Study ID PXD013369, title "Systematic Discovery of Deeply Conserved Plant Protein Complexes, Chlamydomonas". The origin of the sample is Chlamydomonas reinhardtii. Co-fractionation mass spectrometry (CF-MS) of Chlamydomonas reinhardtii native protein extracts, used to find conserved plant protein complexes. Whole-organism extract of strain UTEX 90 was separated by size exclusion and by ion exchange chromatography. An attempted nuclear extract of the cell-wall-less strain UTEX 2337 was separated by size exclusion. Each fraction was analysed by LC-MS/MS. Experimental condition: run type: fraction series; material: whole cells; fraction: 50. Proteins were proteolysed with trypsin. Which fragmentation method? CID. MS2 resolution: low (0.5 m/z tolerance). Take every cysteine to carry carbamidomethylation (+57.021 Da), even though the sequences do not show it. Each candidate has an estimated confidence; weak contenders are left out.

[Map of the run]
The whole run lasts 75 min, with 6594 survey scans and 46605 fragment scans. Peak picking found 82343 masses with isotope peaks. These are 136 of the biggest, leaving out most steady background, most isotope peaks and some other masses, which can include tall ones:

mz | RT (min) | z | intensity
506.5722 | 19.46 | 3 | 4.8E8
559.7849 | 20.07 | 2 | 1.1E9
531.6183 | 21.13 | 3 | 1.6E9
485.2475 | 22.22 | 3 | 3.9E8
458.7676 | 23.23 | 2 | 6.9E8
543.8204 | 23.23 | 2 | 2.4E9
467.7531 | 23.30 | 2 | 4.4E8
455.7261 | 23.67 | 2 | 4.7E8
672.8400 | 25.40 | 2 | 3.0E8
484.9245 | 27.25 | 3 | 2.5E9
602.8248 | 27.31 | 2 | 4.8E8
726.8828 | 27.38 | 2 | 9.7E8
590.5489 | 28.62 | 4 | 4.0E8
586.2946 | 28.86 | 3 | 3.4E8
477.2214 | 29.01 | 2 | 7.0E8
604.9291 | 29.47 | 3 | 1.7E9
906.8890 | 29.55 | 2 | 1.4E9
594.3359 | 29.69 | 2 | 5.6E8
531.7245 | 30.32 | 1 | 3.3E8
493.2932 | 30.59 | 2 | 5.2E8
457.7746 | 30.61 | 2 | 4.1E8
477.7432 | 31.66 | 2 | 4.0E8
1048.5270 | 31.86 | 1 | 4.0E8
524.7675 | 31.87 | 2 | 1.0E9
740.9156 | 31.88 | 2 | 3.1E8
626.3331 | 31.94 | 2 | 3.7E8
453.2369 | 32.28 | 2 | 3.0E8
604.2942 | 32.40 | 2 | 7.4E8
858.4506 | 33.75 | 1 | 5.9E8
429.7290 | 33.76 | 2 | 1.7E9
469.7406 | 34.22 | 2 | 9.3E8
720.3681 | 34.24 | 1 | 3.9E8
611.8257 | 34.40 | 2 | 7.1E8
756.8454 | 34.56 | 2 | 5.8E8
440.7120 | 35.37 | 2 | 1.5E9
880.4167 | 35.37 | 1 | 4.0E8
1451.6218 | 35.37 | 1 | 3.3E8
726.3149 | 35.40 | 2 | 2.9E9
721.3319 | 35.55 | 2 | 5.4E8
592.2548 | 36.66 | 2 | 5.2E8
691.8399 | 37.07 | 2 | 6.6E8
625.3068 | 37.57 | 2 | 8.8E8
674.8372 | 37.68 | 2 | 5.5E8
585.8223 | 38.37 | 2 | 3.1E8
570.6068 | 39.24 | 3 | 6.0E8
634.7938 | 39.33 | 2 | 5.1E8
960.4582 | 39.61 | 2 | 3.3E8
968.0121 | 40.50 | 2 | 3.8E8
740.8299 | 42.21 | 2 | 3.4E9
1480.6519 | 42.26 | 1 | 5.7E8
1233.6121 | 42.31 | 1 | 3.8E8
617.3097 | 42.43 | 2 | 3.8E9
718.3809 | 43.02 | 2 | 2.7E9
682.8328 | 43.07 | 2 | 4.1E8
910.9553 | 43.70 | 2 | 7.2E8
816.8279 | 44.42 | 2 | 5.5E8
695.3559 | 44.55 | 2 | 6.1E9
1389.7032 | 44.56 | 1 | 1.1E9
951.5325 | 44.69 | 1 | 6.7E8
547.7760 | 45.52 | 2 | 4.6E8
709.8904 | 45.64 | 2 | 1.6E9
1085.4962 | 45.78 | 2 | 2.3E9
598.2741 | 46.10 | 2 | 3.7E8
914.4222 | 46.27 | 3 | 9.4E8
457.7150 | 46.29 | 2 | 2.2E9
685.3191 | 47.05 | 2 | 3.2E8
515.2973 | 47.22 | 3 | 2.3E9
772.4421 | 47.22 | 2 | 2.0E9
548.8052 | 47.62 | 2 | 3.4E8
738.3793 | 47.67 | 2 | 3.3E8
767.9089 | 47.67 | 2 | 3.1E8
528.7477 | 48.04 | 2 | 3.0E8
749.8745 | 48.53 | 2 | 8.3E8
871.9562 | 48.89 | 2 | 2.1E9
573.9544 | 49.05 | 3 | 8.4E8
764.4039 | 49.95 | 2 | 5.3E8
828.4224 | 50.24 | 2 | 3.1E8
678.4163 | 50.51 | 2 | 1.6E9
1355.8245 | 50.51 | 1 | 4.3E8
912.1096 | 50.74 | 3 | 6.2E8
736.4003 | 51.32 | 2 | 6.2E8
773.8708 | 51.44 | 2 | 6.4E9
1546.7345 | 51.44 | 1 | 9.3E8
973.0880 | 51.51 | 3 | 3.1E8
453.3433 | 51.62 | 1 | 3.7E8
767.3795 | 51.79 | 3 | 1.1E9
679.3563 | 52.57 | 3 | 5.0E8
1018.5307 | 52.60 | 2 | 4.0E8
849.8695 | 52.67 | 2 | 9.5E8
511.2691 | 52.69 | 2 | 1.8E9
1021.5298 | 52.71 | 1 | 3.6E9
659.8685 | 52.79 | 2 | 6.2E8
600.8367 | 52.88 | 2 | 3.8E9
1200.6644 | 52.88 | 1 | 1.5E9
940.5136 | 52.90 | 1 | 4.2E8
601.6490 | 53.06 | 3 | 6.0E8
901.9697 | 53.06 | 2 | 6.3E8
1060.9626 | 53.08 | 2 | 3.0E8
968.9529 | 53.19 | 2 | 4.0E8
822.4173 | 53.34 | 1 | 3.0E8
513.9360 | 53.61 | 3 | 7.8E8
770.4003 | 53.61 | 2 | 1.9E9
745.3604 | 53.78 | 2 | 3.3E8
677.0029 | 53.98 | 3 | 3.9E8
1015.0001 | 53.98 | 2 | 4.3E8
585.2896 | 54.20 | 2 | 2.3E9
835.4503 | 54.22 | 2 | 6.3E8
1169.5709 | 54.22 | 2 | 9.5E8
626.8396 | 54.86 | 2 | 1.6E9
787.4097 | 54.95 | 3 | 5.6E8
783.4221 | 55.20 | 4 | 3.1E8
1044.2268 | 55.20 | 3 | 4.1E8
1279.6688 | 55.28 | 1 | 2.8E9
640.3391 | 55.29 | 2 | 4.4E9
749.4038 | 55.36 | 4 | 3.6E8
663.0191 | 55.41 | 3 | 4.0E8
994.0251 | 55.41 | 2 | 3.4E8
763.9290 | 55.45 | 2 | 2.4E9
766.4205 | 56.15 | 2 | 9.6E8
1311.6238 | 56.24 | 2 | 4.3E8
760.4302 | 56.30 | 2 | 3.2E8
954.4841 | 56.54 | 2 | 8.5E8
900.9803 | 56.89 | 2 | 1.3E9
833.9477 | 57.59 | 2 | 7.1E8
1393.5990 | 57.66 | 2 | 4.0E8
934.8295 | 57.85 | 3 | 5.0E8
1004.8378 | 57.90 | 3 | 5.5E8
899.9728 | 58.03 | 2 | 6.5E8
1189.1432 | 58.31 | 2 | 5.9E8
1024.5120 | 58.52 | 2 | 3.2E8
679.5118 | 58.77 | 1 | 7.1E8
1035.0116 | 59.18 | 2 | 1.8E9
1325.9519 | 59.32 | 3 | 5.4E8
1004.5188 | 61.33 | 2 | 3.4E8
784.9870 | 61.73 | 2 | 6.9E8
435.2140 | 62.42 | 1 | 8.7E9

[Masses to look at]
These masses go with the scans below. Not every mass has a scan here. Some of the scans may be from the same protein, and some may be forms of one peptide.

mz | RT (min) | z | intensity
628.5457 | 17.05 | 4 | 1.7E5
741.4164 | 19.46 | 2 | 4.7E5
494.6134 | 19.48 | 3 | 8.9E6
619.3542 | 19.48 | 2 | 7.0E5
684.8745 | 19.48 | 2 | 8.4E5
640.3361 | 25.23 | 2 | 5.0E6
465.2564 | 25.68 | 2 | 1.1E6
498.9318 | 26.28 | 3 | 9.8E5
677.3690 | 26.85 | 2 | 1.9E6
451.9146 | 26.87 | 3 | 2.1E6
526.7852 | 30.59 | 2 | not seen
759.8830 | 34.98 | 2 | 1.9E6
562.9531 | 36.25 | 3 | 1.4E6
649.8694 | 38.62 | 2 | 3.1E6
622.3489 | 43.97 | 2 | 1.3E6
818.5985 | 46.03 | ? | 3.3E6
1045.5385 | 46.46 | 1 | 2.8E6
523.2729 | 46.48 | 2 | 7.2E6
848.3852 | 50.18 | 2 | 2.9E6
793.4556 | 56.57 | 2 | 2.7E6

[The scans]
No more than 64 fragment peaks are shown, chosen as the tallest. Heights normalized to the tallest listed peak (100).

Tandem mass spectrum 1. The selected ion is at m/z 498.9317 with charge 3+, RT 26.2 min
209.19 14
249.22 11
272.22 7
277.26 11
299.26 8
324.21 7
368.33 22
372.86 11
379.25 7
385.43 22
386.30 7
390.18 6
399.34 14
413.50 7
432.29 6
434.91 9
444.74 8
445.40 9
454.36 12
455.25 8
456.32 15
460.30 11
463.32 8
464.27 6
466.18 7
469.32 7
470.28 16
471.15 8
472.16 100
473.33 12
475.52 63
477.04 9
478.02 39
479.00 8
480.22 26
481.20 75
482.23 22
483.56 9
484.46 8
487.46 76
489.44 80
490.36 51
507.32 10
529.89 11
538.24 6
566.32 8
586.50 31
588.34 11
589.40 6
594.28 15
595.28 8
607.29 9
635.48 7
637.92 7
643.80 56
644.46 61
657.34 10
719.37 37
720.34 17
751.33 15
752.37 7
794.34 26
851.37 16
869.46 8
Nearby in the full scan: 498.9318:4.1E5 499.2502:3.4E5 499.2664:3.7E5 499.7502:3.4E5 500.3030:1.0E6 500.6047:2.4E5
Interpretation: AHDIGIHYQATLR
Conf.: probable, 90%
Runners-up: none found
Protein: VHS domain-containing protein (CHLRE_06g302600v5, A0A2K3DR27)
Assignments:
460.30 → y4
588.34 → y5
751.33 → y6
444.74 → y7++
529.89 → y9++
586.50 → y10++
643.80 → y11++
475.52 → y12+++
209.19 → b2
324.21 → b3
607.29 → b6
372.86 → b7++
454.36 → b8++
752.37 → y6 iso1

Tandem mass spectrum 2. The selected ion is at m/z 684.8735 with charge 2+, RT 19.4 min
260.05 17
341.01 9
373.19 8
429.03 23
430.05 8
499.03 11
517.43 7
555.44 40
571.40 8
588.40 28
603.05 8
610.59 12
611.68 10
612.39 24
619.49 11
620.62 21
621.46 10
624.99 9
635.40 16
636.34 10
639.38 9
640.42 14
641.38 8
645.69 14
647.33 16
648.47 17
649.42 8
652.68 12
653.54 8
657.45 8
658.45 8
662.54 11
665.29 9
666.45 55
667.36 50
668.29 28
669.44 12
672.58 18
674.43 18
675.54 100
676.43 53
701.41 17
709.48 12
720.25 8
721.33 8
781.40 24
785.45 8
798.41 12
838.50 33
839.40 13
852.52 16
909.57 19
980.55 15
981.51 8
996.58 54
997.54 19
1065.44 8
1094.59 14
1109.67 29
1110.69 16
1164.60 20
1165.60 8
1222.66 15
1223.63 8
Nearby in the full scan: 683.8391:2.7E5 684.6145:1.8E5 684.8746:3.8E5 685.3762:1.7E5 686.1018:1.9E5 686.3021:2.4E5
Interpretation: MQISAHLAQNKK
Conf.: secure, 99%
Runners-up: none found
Protein: 30S ribosomal protein S15 (CHLRE_06g264300v5, A8HWZ8)
Assignments:
517.43 → y4
588.40 → y5
701.41 → y6
838.50 → y7
909.57 → y8
996.58 → y9
499.03 → y9++
1109.67 → y10
555.44 → y10++
619.49 → y11++
260.05 → b2
373.19 → b3
781.40 → b7
852.52 → b8
980.55 → b9
1094.59 → b10
1222.66 → b11
571.40 → y5-NH3
675.54 → parent-H2O++
839.40 → y7 iso1
981.51 → b9 iso1
997.54 → y9 iso1
1110.69 → y10 iso1
1223.63 → b11 iso1

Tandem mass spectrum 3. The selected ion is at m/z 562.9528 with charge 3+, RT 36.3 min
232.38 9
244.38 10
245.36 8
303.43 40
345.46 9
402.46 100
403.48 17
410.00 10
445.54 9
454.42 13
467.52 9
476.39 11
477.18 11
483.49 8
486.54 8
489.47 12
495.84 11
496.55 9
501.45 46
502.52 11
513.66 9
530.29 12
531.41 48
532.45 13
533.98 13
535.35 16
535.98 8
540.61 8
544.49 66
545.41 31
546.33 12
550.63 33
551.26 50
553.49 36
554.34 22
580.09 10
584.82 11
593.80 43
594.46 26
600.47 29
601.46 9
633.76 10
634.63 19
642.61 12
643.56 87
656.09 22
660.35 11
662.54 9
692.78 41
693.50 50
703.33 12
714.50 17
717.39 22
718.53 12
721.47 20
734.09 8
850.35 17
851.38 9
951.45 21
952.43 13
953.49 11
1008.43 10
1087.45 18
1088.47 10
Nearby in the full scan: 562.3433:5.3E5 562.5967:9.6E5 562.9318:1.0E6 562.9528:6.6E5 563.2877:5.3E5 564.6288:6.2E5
Interpretation: SYEEHGDLGVVVVGAR
Conf.: secure, 99%
Runners-up: none found
Protein: DNA ligase (CHLRE_07g325716v5, A0A2K3DJC2)
Assignments:
303.43 → y3
402.46 → y4
501.45 → y5
600.47 → y6
703.33 → b6
410.00 → b7++
1087.45 → b10
544.49 → b10++
593.80 → b11++
643.56 → b12++
692.78 → b13++
721.47 → b14++
483.49 → y5-H2O
535.35 → b10-H2O++
634.63 → b12-H2O++
403.48 → y4 iso1
502.52 → y5 iso1
601.46 → y6 iso1
1088.47 → b10 iso1

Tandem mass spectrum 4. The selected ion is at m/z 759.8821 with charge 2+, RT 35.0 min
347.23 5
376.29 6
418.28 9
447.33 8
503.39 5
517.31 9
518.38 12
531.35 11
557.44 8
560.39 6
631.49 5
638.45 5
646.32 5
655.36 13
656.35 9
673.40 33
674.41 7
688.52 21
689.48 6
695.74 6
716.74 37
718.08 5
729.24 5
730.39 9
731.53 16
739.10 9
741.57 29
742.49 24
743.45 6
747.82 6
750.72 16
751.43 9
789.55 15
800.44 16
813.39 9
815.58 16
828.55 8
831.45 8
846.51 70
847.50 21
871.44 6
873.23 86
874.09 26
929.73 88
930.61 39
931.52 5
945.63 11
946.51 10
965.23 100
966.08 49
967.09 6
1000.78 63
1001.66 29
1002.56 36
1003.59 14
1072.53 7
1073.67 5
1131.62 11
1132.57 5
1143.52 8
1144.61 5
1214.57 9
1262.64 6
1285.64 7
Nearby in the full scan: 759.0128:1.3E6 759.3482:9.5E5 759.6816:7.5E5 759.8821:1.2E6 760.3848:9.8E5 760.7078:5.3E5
Interpretation: GAQMEGVGTGALAAASK
Conf.: secure, 99%
Runners-up: none found
Protein: DNA ligase (CHLRE_07g325716v5, A0A2K3DJC2)
Assignments:
376.29 → y4
447.33 → y5
560.39 → y6
631.49 → y7
688.52 → y8
789.55 → y9
846.51 → y10
945.63 → y11
1002.56 → y12
1131.62 → y13
1262.64 → y14
731.53 → y16++
517.31 → b5
673.40 → b7
730.39 → b8
831.45 → b9
1072.53 → b12
1143.52 → b13
1214.57 → b14
1285.64 → b15
828.55 → y10-H2O
655.36 → b7-H2O
813.39 → b9-H2O
871.44 → b10-NH3
674.41 → b7 iso1
689.48 → y8 iso1
847.50 → y10 iso1
1003.59 → y12 iso1
1073.67 → b12 iso1
1132.57 → y13 iso1
1144.61 → b13 iso1

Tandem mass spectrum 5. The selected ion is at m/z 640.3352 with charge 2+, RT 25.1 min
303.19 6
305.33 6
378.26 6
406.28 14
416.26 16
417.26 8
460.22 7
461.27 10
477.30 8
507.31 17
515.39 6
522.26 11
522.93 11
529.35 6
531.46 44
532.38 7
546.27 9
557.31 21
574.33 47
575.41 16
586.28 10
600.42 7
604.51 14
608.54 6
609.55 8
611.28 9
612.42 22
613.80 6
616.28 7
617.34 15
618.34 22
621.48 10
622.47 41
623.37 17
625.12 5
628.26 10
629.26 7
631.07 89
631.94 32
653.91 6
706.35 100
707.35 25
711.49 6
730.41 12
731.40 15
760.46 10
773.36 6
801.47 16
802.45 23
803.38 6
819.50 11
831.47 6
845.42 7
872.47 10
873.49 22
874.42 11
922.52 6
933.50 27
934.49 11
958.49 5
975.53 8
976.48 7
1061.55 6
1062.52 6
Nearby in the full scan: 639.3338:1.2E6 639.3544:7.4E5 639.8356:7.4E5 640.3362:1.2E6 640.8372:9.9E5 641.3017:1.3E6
Interpretation: AFQNIAQTTGTK
Conf.: secure, 99%
Runners-up: none found
Protein: DNA ligase (CHLRE_07g325716v5, A0A2K3DJC2)
Assignments:
305.33 → y3
406.28 → y4
507.31 → y5
706.35 → y7
819.50 → y8
933.50 → y9
1061.55 → y10
531.46 → y10++
461.27 → b4
574.33 → b5
773.36 → b7
975.53 → b9
618.34 → y6-NH3
801.47 → y8-H2O
802.45 → y8-NH3
557.31 → b5-NH3
628.26 → b6-NH3
958.49 → b9-NH3
546.27 → a5
617.34 → y6-H2O or a6
631.07 → parent-H2O++
575.41 → b5 iso1
707.35 → y7 iso1
803.38 → y8-NH3 iso1
934.49 → y9 iso1

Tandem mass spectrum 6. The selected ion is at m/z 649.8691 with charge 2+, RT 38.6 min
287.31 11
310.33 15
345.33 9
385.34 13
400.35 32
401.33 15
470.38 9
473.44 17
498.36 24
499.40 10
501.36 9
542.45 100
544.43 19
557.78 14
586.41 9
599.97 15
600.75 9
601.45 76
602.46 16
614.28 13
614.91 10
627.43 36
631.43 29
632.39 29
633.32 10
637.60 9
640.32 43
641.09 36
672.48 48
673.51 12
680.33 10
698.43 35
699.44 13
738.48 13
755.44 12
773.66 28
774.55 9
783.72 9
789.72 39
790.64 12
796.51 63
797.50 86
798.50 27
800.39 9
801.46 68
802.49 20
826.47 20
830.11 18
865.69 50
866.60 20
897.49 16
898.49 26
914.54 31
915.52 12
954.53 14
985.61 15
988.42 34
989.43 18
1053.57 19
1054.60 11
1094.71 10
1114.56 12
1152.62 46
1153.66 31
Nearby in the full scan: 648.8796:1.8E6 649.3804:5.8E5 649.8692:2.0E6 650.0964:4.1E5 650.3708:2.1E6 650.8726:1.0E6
Interpretation: LAEALEAGAQVVK
Conf.: secure, 99%
Runners-up: none found
Protein: DNA ligase (CHLRE_07g325716v5, A0A2K3DJC2)
Assignments:
345.33 → y3
473.44 → y4
544.43 → y5
601.45 → y6
672.48 → y7
801.46 → y8
914.54 → y9
985.61 → y10
1114.56 → y11
385.34 → b4
498.36 → b5
627.43 → b6
698.43 → b7
755.44 → b8
826.47 → b9
954.53 → b10
1053.57 → b11
1152.62 → b12
680.33 → b7-H2O
470.38 → a5
499.40 → b5 iso1
602.46 → y6 iso1
673.51 → y7 iso1
699.44 → b7 iso1
802.49 → y8 iso1
915.52 → y9 iso1
1054.60 → b11 iso1
1153.66 → b12 iso1

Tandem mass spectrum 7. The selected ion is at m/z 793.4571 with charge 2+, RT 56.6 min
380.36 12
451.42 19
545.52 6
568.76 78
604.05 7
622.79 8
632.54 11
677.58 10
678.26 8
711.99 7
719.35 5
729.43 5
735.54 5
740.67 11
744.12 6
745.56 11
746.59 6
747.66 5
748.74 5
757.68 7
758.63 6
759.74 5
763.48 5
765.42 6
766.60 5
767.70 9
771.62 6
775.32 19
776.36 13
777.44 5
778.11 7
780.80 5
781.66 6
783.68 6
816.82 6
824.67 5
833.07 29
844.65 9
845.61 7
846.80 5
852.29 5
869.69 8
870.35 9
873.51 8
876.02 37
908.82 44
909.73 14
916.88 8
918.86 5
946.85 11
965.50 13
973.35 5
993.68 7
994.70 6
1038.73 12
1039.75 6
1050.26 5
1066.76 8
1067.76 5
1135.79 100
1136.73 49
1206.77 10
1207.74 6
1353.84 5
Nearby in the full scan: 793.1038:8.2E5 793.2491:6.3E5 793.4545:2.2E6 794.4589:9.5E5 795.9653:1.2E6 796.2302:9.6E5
Interpretation: unidentified

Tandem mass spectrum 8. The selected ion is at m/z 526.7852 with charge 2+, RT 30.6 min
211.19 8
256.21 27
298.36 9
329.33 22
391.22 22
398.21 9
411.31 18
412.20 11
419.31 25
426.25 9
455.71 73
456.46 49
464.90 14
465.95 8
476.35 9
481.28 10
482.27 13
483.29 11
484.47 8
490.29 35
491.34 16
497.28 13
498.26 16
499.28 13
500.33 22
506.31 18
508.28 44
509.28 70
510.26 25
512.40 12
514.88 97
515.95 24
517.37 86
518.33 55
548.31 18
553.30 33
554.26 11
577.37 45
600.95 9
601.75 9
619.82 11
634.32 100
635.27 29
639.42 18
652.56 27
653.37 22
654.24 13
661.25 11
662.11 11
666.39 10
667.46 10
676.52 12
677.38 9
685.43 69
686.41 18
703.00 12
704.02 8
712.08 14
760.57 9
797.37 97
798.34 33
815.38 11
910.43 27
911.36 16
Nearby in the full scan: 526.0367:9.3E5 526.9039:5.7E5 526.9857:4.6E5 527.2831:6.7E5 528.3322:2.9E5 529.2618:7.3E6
Interpretation: AALYGSLTEK
Conf.: secure, 99%
Runners-up: none found
Protein: DNA ligase (CHLRE_07g325716v5, A0A2K3DJC2)
Assignments:
490.29 → y4
577.37 → y5
634.32 → y6
797.37 → y7
910.43 → y8
455.71 → y8++
256.21 → b3
419.31 → b4
476.35 → b5
391.22 → a4
635.27 → y6 iso1
798.34 → y7 iso1
911.36 → y8 iso1

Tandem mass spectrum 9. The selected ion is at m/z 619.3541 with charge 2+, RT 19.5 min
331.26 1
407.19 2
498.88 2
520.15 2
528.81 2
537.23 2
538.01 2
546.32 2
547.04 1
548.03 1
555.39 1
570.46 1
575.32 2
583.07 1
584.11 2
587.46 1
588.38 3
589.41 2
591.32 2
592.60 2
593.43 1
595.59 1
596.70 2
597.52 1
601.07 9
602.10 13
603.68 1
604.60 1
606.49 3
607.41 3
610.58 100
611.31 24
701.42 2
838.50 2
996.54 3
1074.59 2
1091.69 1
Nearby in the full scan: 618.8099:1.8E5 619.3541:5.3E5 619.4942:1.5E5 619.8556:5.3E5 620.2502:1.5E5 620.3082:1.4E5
Compared with scan 2, the neutral mass is about 131.04 Da lighter. The two peak together, so the shorter may have broken off the longer in the ion source. The peaks in common include that scan's y5, y9 and y9++.
Interpretation: QISAHLAQNKK
Conf.: probable, 90%
Runners-up: none found
Protein: 30S ribosomal protein S15 (CHLRE_06g264300v5, A8HWZ8)
Assignments:
588.38 → y5
996.54 → y9
498.88 → y9++
610.58 → parent-H2O++
611.31 → parent-NH3++

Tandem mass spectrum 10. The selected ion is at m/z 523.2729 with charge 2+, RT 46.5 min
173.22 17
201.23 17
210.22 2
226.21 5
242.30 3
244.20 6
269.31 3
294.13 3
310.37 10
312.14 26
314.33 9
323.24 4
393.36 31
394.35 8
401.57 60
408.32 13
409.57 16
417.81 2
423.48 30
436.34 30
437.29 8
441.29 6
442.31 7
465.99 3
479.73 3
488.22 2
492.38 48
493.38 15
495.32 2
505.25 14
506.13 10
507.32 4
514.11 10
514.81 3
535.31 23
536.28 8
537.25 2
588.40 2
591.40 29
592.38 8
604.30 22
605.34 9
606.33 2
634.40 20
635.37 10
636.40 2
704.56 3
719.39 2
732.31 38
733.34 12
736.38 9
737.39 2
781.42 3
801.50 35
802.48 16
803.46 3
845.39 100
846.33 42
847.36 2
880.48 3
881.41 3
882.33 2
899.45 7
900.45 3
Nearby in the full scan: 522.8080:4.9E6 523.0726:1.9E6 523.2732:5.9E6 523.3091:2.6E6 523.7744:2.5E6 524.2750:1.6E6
Interpretation: SLLQYMYK
Conf.: secure, 99%
Runners-up: none found
Protein: 30S ribosomal protein S15 (CHLRE_06g264300v5, A8HWZ8)
Assignments:
310.37 → y2
441.29 → y3
604.30 → y4
732.31 → y5
845.39 → y6
423.48 → y6++
479.73 → y7++
201.23 → b2
314.33 → b3
442.31 → b4
736.38 → b6
899.45 → b7
719.39 → b6-NH3
173.22 → a2
514.11 → parent-H2O++
733.34 → y5 iso1
737.39 → b6 iso1
846.33 → y6 iso1
900.45 → b7 iso1

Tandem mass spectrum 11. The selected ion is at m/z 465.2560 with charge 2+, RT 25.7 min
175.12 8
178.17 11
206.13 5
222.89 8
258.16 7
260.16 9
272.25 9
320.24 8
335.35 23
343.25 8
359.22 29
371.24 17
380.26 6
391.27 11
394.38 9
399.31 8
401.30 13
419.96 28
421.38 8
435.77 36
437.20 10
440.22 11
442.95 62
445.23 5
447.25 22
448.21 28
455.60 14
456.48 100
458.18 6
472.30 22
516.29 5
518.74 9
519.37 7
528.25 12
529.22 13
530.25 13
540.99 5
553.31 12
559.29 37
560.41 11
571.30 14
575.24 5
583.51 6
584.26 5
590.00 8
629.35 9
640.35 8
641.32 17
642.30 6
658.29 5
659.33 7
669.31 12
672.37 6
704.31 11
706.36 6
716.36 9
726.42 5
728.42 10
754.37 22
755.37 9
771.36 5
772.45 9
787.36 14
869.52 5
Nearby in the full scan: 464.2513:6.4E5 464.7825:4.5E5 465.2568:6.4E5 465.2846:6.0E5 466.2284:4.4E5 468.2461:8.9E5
Interpretation: AADLSISPR
Conf.: secure, 99%
Runners-up: none found
Protein: DNA ligase (CHLRE_07g325716v5, A0A2K3DJC2)
Assignments:
175.12 → y1
272.25 → y2
359.22 → y3
472.30 → y4
559.29 → y5
672.37 → y6
787.36 → y7
394.38 → y7++
258.16 → b3
371.24 → b4
458.18 → b5
571.30 → b6
658.29 → b7
440.22 → b5-H2O
553.31 → b6-H2O
640.35 → b7-H2O
343.25 → a4
456.48 → parent-H2O++
560.41 → y5 iso1

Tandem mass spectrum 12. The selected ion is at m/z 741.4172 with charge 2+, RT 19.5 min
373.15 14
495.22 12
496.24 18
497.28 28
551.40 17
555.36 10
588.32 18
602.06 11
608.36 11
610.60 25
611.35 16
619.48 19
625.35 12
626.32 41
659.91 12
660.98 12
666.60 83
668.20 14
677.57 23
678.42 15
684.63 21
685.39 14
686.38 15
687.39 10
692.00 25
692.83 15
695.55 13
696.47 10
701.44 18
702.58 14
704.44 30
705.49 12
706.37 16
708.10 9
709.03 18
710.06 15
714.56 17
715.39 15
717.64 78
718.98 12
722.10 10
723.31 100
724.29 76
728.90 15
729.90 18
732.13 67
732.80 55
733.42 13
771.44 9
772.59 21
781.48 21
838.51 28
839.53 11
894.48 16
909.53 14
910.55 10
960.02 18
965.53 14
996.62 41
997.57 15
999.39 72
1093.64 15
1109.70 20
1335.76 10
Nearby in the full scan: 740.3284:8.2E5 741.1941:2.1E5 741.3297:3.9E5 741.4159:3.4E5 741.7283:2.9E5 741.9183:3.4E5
Compared with scan 2, the neutral mass is about 113.09 Da heavier. The two peak together, so the shorter may have broken off the longer in the ion source. Recurring here: scan 2's y5, y6, y7, y8, y9, y10 and y11++. Shifted by that mass: that scan's b2 to 373.15 (b3 here), b7 to 894.48 (b8 here), b8 to 965.53 (b9 here), b9 to 1093.64 (b10 here), b11 to 1335.76 (b12 here).
Interpretation: IMQISAHLAQNKK
Conf.: secure, 99%
Runners-up: none found
Protein: 30S ribosomal protein S15 (CHLRE_06g264300v5, A8HWZ8)
Assignments:
588.32 → y5
701.44 → y6
838.51 → y7
909.53 → y8
996.62 → y9
1109.70 → y10
619.48 → y11++
373.15 → b3
781.48 → b7
894.48 → b8
965.53 → b9
1093.64 → b10
1335.76 → b12
555.36 → b5-H2O
626.32 → b6-H2O
732.13 → parent-H2O++
839.53 → y7 iso1
910.55 → y8 iso1
997.57 → y9 iso1

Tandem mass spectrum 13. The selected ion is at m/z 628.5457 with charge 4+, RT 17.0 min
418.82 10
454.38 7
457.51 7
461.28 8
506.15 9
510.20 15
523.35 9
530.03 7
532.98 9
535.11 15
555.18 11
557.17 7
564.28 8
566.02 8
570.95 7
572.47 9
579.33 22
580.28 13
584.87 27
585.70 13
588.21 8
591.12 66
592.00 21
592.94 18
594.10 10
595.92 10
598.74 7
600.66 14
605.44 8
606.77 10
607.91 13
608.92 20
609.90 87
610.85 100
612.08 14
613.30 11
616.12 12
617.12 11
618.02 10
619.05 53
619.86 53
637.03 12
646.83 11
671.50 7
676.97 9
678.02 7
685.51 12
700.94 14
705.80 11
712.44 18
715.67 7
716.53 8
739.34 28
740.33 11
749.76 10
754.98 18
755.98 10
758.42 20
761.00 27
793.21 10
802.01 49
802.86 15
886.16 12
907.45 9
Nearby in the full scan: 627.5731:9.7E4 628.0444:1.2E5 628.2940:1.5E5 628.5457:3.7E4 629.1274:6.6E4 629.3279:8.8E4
Interpretation: TKPEPADPASDQDNEADAASRPAR isolated at M+2
Conf.: probable, 90%
Runners-up: none found
Protein: DNA ligase (CHLRE_07g325716v5, A0A2K3DJC2)
Assignments:
637.03 → y12++
700.94 → y13++
758.42 → y14++
802.01 → y15++
886.16 → y17++
591.12 → y17+++
739.34 → b7
907.45 → b9
454.38 → b9++
619.05 → b12++
676.97 → b13++
740.33 → b7 iso1

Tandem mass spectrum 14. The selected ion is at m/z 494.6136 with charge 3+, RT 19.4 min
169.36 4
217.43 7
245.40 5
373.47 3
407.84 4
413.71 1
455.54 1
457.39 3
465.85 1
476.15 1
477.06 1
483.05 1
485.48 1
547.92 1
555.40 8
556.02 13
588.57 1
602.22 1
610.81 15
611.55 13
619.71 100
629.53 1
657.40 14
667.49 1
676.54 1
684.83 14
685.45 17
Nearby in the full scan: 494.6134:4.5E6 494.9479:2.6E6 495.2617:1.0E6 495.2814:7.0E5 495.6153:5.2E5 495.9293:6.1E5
Interpretation: IMQISAHLAQNKK
Conf.: secure, 99%
Runners-up: none found
Protein: 30S ribosomal protein S15 (CHLRE_06g264300v5, A8HWZ8)
Assignments:
619.71 → y11++
684.83 → y12++
457.39 → y12+++
245.40 → b2
373.47 → b3
610.81 → y11-H2O++
217.43 → a2
555.40 → b5-H2O or y10++

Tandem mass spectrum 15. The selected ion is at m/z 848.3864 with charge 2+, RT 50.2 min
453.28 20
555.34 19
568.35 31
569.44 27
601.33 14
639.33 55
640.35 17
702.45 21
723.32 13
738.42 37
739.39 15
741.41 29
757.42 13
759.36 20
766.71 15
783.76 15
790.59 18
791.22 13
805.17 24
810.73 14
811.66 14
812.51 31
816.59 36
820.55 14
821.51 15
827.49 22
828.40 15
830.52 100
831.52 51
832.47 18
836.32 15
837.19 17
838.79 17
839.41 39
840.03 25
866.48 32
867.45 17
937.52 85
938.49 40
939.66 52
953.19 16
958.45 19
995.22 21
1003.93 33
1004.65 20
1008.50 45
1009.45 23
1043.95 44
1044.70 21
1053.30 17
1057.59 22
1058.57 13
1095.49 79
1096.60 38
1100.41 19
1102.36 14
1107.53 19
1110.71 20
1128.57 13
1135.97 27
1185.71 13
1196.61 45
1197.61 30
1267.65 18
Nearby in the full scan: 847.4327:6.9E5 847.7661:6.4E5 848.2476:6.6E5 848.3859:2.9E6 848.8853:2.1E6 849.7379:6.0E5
Interpretation: SPEDATSAAQVADMFR
Conf.: secure, 99%
Runners-up: none found
Protein: DNA ligase (CHLRE_07g325716v5, A0A2K3DJC2)
Assignments:
453.28 → y3
568.35 → y4
639.33 → y5
738.42 → y6
866.48 → y7
937.52 → y8
1008.50 → y9
1095.49 → y10
1196.61 → y11
1267.65 → y12
601.33 → b6
759.36 → b8
830.52 → b9
958.45 → b10
1057.59 → b11
1128.57 → b12
741.41 → b8-H2O
839.41 → parent-H2O++
640.35 → y5 iso1
739.39 → y6 iso1
831.52 → b9 iso1
867.45 → y7 iso1
938.49 → y8 iso1
1009.45 → y9 iso1
1058.57 → b11 iso1
1096.60 → y10 iso1
1197.61 → y11 iso1

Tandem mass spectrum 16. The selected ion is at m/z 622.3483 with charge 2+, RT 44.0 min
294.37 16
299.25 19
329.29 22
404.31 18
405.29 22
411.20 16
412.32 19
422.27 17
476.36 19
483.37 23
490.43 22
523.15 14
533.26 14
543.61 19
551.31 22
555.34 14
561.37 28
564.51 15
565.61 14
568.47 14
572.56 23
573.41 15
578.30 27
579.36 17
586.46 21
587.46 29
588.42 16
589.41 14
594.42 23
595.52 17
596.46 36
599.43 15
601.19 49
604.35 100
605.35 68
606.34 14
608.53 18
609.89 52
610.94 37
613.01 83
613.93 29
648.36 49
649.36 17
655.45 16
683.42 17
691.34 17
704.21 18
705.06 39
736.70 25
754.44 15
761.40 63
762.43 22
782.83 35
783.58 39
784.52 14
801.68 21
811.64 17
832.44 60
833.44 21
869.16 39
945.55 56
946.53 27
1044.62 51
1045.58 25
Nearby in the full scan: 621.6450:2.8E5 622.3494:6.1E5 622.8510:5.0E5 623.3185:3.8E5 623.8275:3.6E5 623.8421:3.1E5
Interpretation: AQVLALSADLDK
Conf.: secure, 99%
Runners-up: none found
Protein: VHS domain-containing protein (CHLRE_06g302600v5, A0A2K3DR27)
Assignments:
561.37 → y5
648.36 → y6
761.40 → y7
832.44 → y8
945.55 → y9
1044.62 → y10
299.25 → b3
412.32 → b4
483.37 → b5
596.46 → b6
683.42 → b7
754.44 → b8
655.45 → a7
649.36 → y6 iso1
762.43 → y7 iso1
833.44 → y8 iso1
946.53 → y9 iso1
1045.58 → y10 iso1

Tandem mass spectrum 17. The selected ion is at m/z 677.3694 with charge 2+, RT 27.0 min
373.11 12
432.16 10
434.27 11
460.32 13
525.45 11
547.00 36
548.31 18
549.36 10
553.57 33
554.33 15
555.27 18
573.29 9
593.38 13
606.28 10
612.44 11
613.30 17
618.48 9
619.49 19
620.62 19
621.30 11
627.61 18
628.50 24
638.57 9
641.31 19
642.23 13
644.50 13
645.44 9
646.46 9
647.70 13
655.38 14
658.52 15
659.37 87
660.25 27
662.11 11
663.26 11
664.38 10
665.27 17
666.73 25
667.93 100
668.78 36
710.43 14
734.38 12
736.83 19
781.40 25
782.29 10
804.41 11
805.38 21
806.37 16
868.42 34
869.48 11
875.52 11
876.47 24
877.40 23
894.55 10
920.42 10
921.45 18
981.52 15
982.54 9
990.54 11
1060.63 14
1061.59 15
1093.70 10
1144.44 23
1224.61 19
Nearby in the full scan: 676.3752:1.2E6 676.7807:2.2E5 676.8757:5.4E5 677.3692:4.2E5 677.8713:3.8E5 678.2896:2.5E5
Relative to scan 12, the neutral mass is about 128.10 Da lighter. The peaks in common include scan 12's b3, b8 and b10. Moved by the same mass: that scan's y5 to 460.32 (y4 here), y7 to 710.43 (y6 here), y9 to 868.42 (y8 here), y10 to 981.52 (y9 here).
Interpretation: IMQISAHLAQNK
Conf.: secure, 99%
Runners-up: none found
Protein: 30S ribosomal protein S15 (CHLRE_06g264300v5, A8HWZ8)
Assignments:
460.32 → y4
710.43 → y6
868.42 → y8
981.52 → y9
373.11 → b3
644.50 → b6
894.55 → b8
1093.70 → b10
876.47 → b8-H2O
573.29 → b5 or y5
781.40 → y7 or b7
667.93 → parent-H2O++
869.48 → y8 iso1
982.54 → y9 iso1

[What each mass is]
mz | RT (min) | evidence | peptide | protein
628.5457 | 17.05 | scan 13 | TKPEPADPASDQDNEADAASRPAR isolated at M+2 | DNA ligase (A0A2K3DJC2)
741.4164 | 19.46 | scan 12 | IMQISAHLAQNKK | 30S ribosomal protein S15 (A8HWZ8)
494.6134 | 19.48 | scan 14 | IMQISAHLAQNKK | 30S ribosomal protein S15 (A8HWZ8)
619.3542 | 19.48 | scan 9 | QISAHLAQNKK | 30S ribosomal protein S15 (A8HWZ8)
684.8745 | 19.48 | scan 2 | MQISAHLAQNKK | 30S ribosomal protein S15 (A8HWZ8)
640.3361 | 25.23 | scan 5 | AFQNIAQTTGTK | DNA ligase (A0A2K3DJC2)
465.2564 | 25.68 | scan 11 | AADLSISPR | DNA ligase (A0A2K3DJC2)
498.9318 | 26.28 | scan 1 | AHDIGIHYQATLR | VHS domain-containing protein (A0A2K3DR27)
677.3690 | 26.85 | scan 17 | IMQISAHLAQNK | 30S ribosomal protein S15 (A8HWZ8)
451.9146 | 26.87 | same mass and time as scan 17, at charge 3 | IMQISAHLAQNK | 30S ribosomal protein S15 (A8HWZ8)
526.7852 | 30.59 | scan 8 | AALYGSLTEK | DNA ligase (A0A2K3DJC2)
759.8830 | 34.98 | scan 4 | GAQMEGVGTGALAAASK | DNA ligase (A0A2K3DJC2)
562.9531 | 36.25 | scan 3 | SYEEHGDLGVVVVGAR | DNA ligase (A0A2K3DJC2)
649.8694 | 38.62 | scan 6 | LAEALEAGAQVVK | DNA ligase (A0A2K3DJC2)
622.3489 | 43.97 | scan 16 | AQVLALSADLDK | VHS domain-containing protein (A0A2K3DR27)
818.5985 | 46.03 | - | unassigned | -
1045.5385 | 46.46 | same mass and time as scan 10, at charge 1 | SLLQYMYK | 30S ribosomal protein S15 (A8HWZ8)
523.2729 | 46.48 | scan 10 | SLLQYMYK | 30S ribosomal protein S15 (A8HWZ8)
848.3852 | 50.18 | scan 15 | SPEDATSAAQVADMFR | DNA ligase (A0A2K3DJC2)
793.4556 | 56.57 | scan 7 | unassigned | -

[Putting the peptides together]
- Scans 1 and 16: 2 peptides of VHS domain-containing protein (CHLRE_06g302600v5, A0A2K3DR27). These scans cover residues 135-147 and 452-463 of its 666 residues.
- Scans 2, 9, 10, 12, 14 and 17: 5 peptides of 30S ribosomal protein S15 (CHLRE_06g264300v5, A8HWZ8). These scans cover residues 71-83 and 100-107 of its 141 residues.
- Scans 3, 4, 5, 6, 8, 11, 13 and 15: 8 peptides of DNA ligase (CHLRE_07g325716v5, A0A2K3DJC2). These scans cover residues 38-61, 315-331, 434-449, 469-480, 546-558, 735-744, 899-907 and 936-951 of its 973 residues.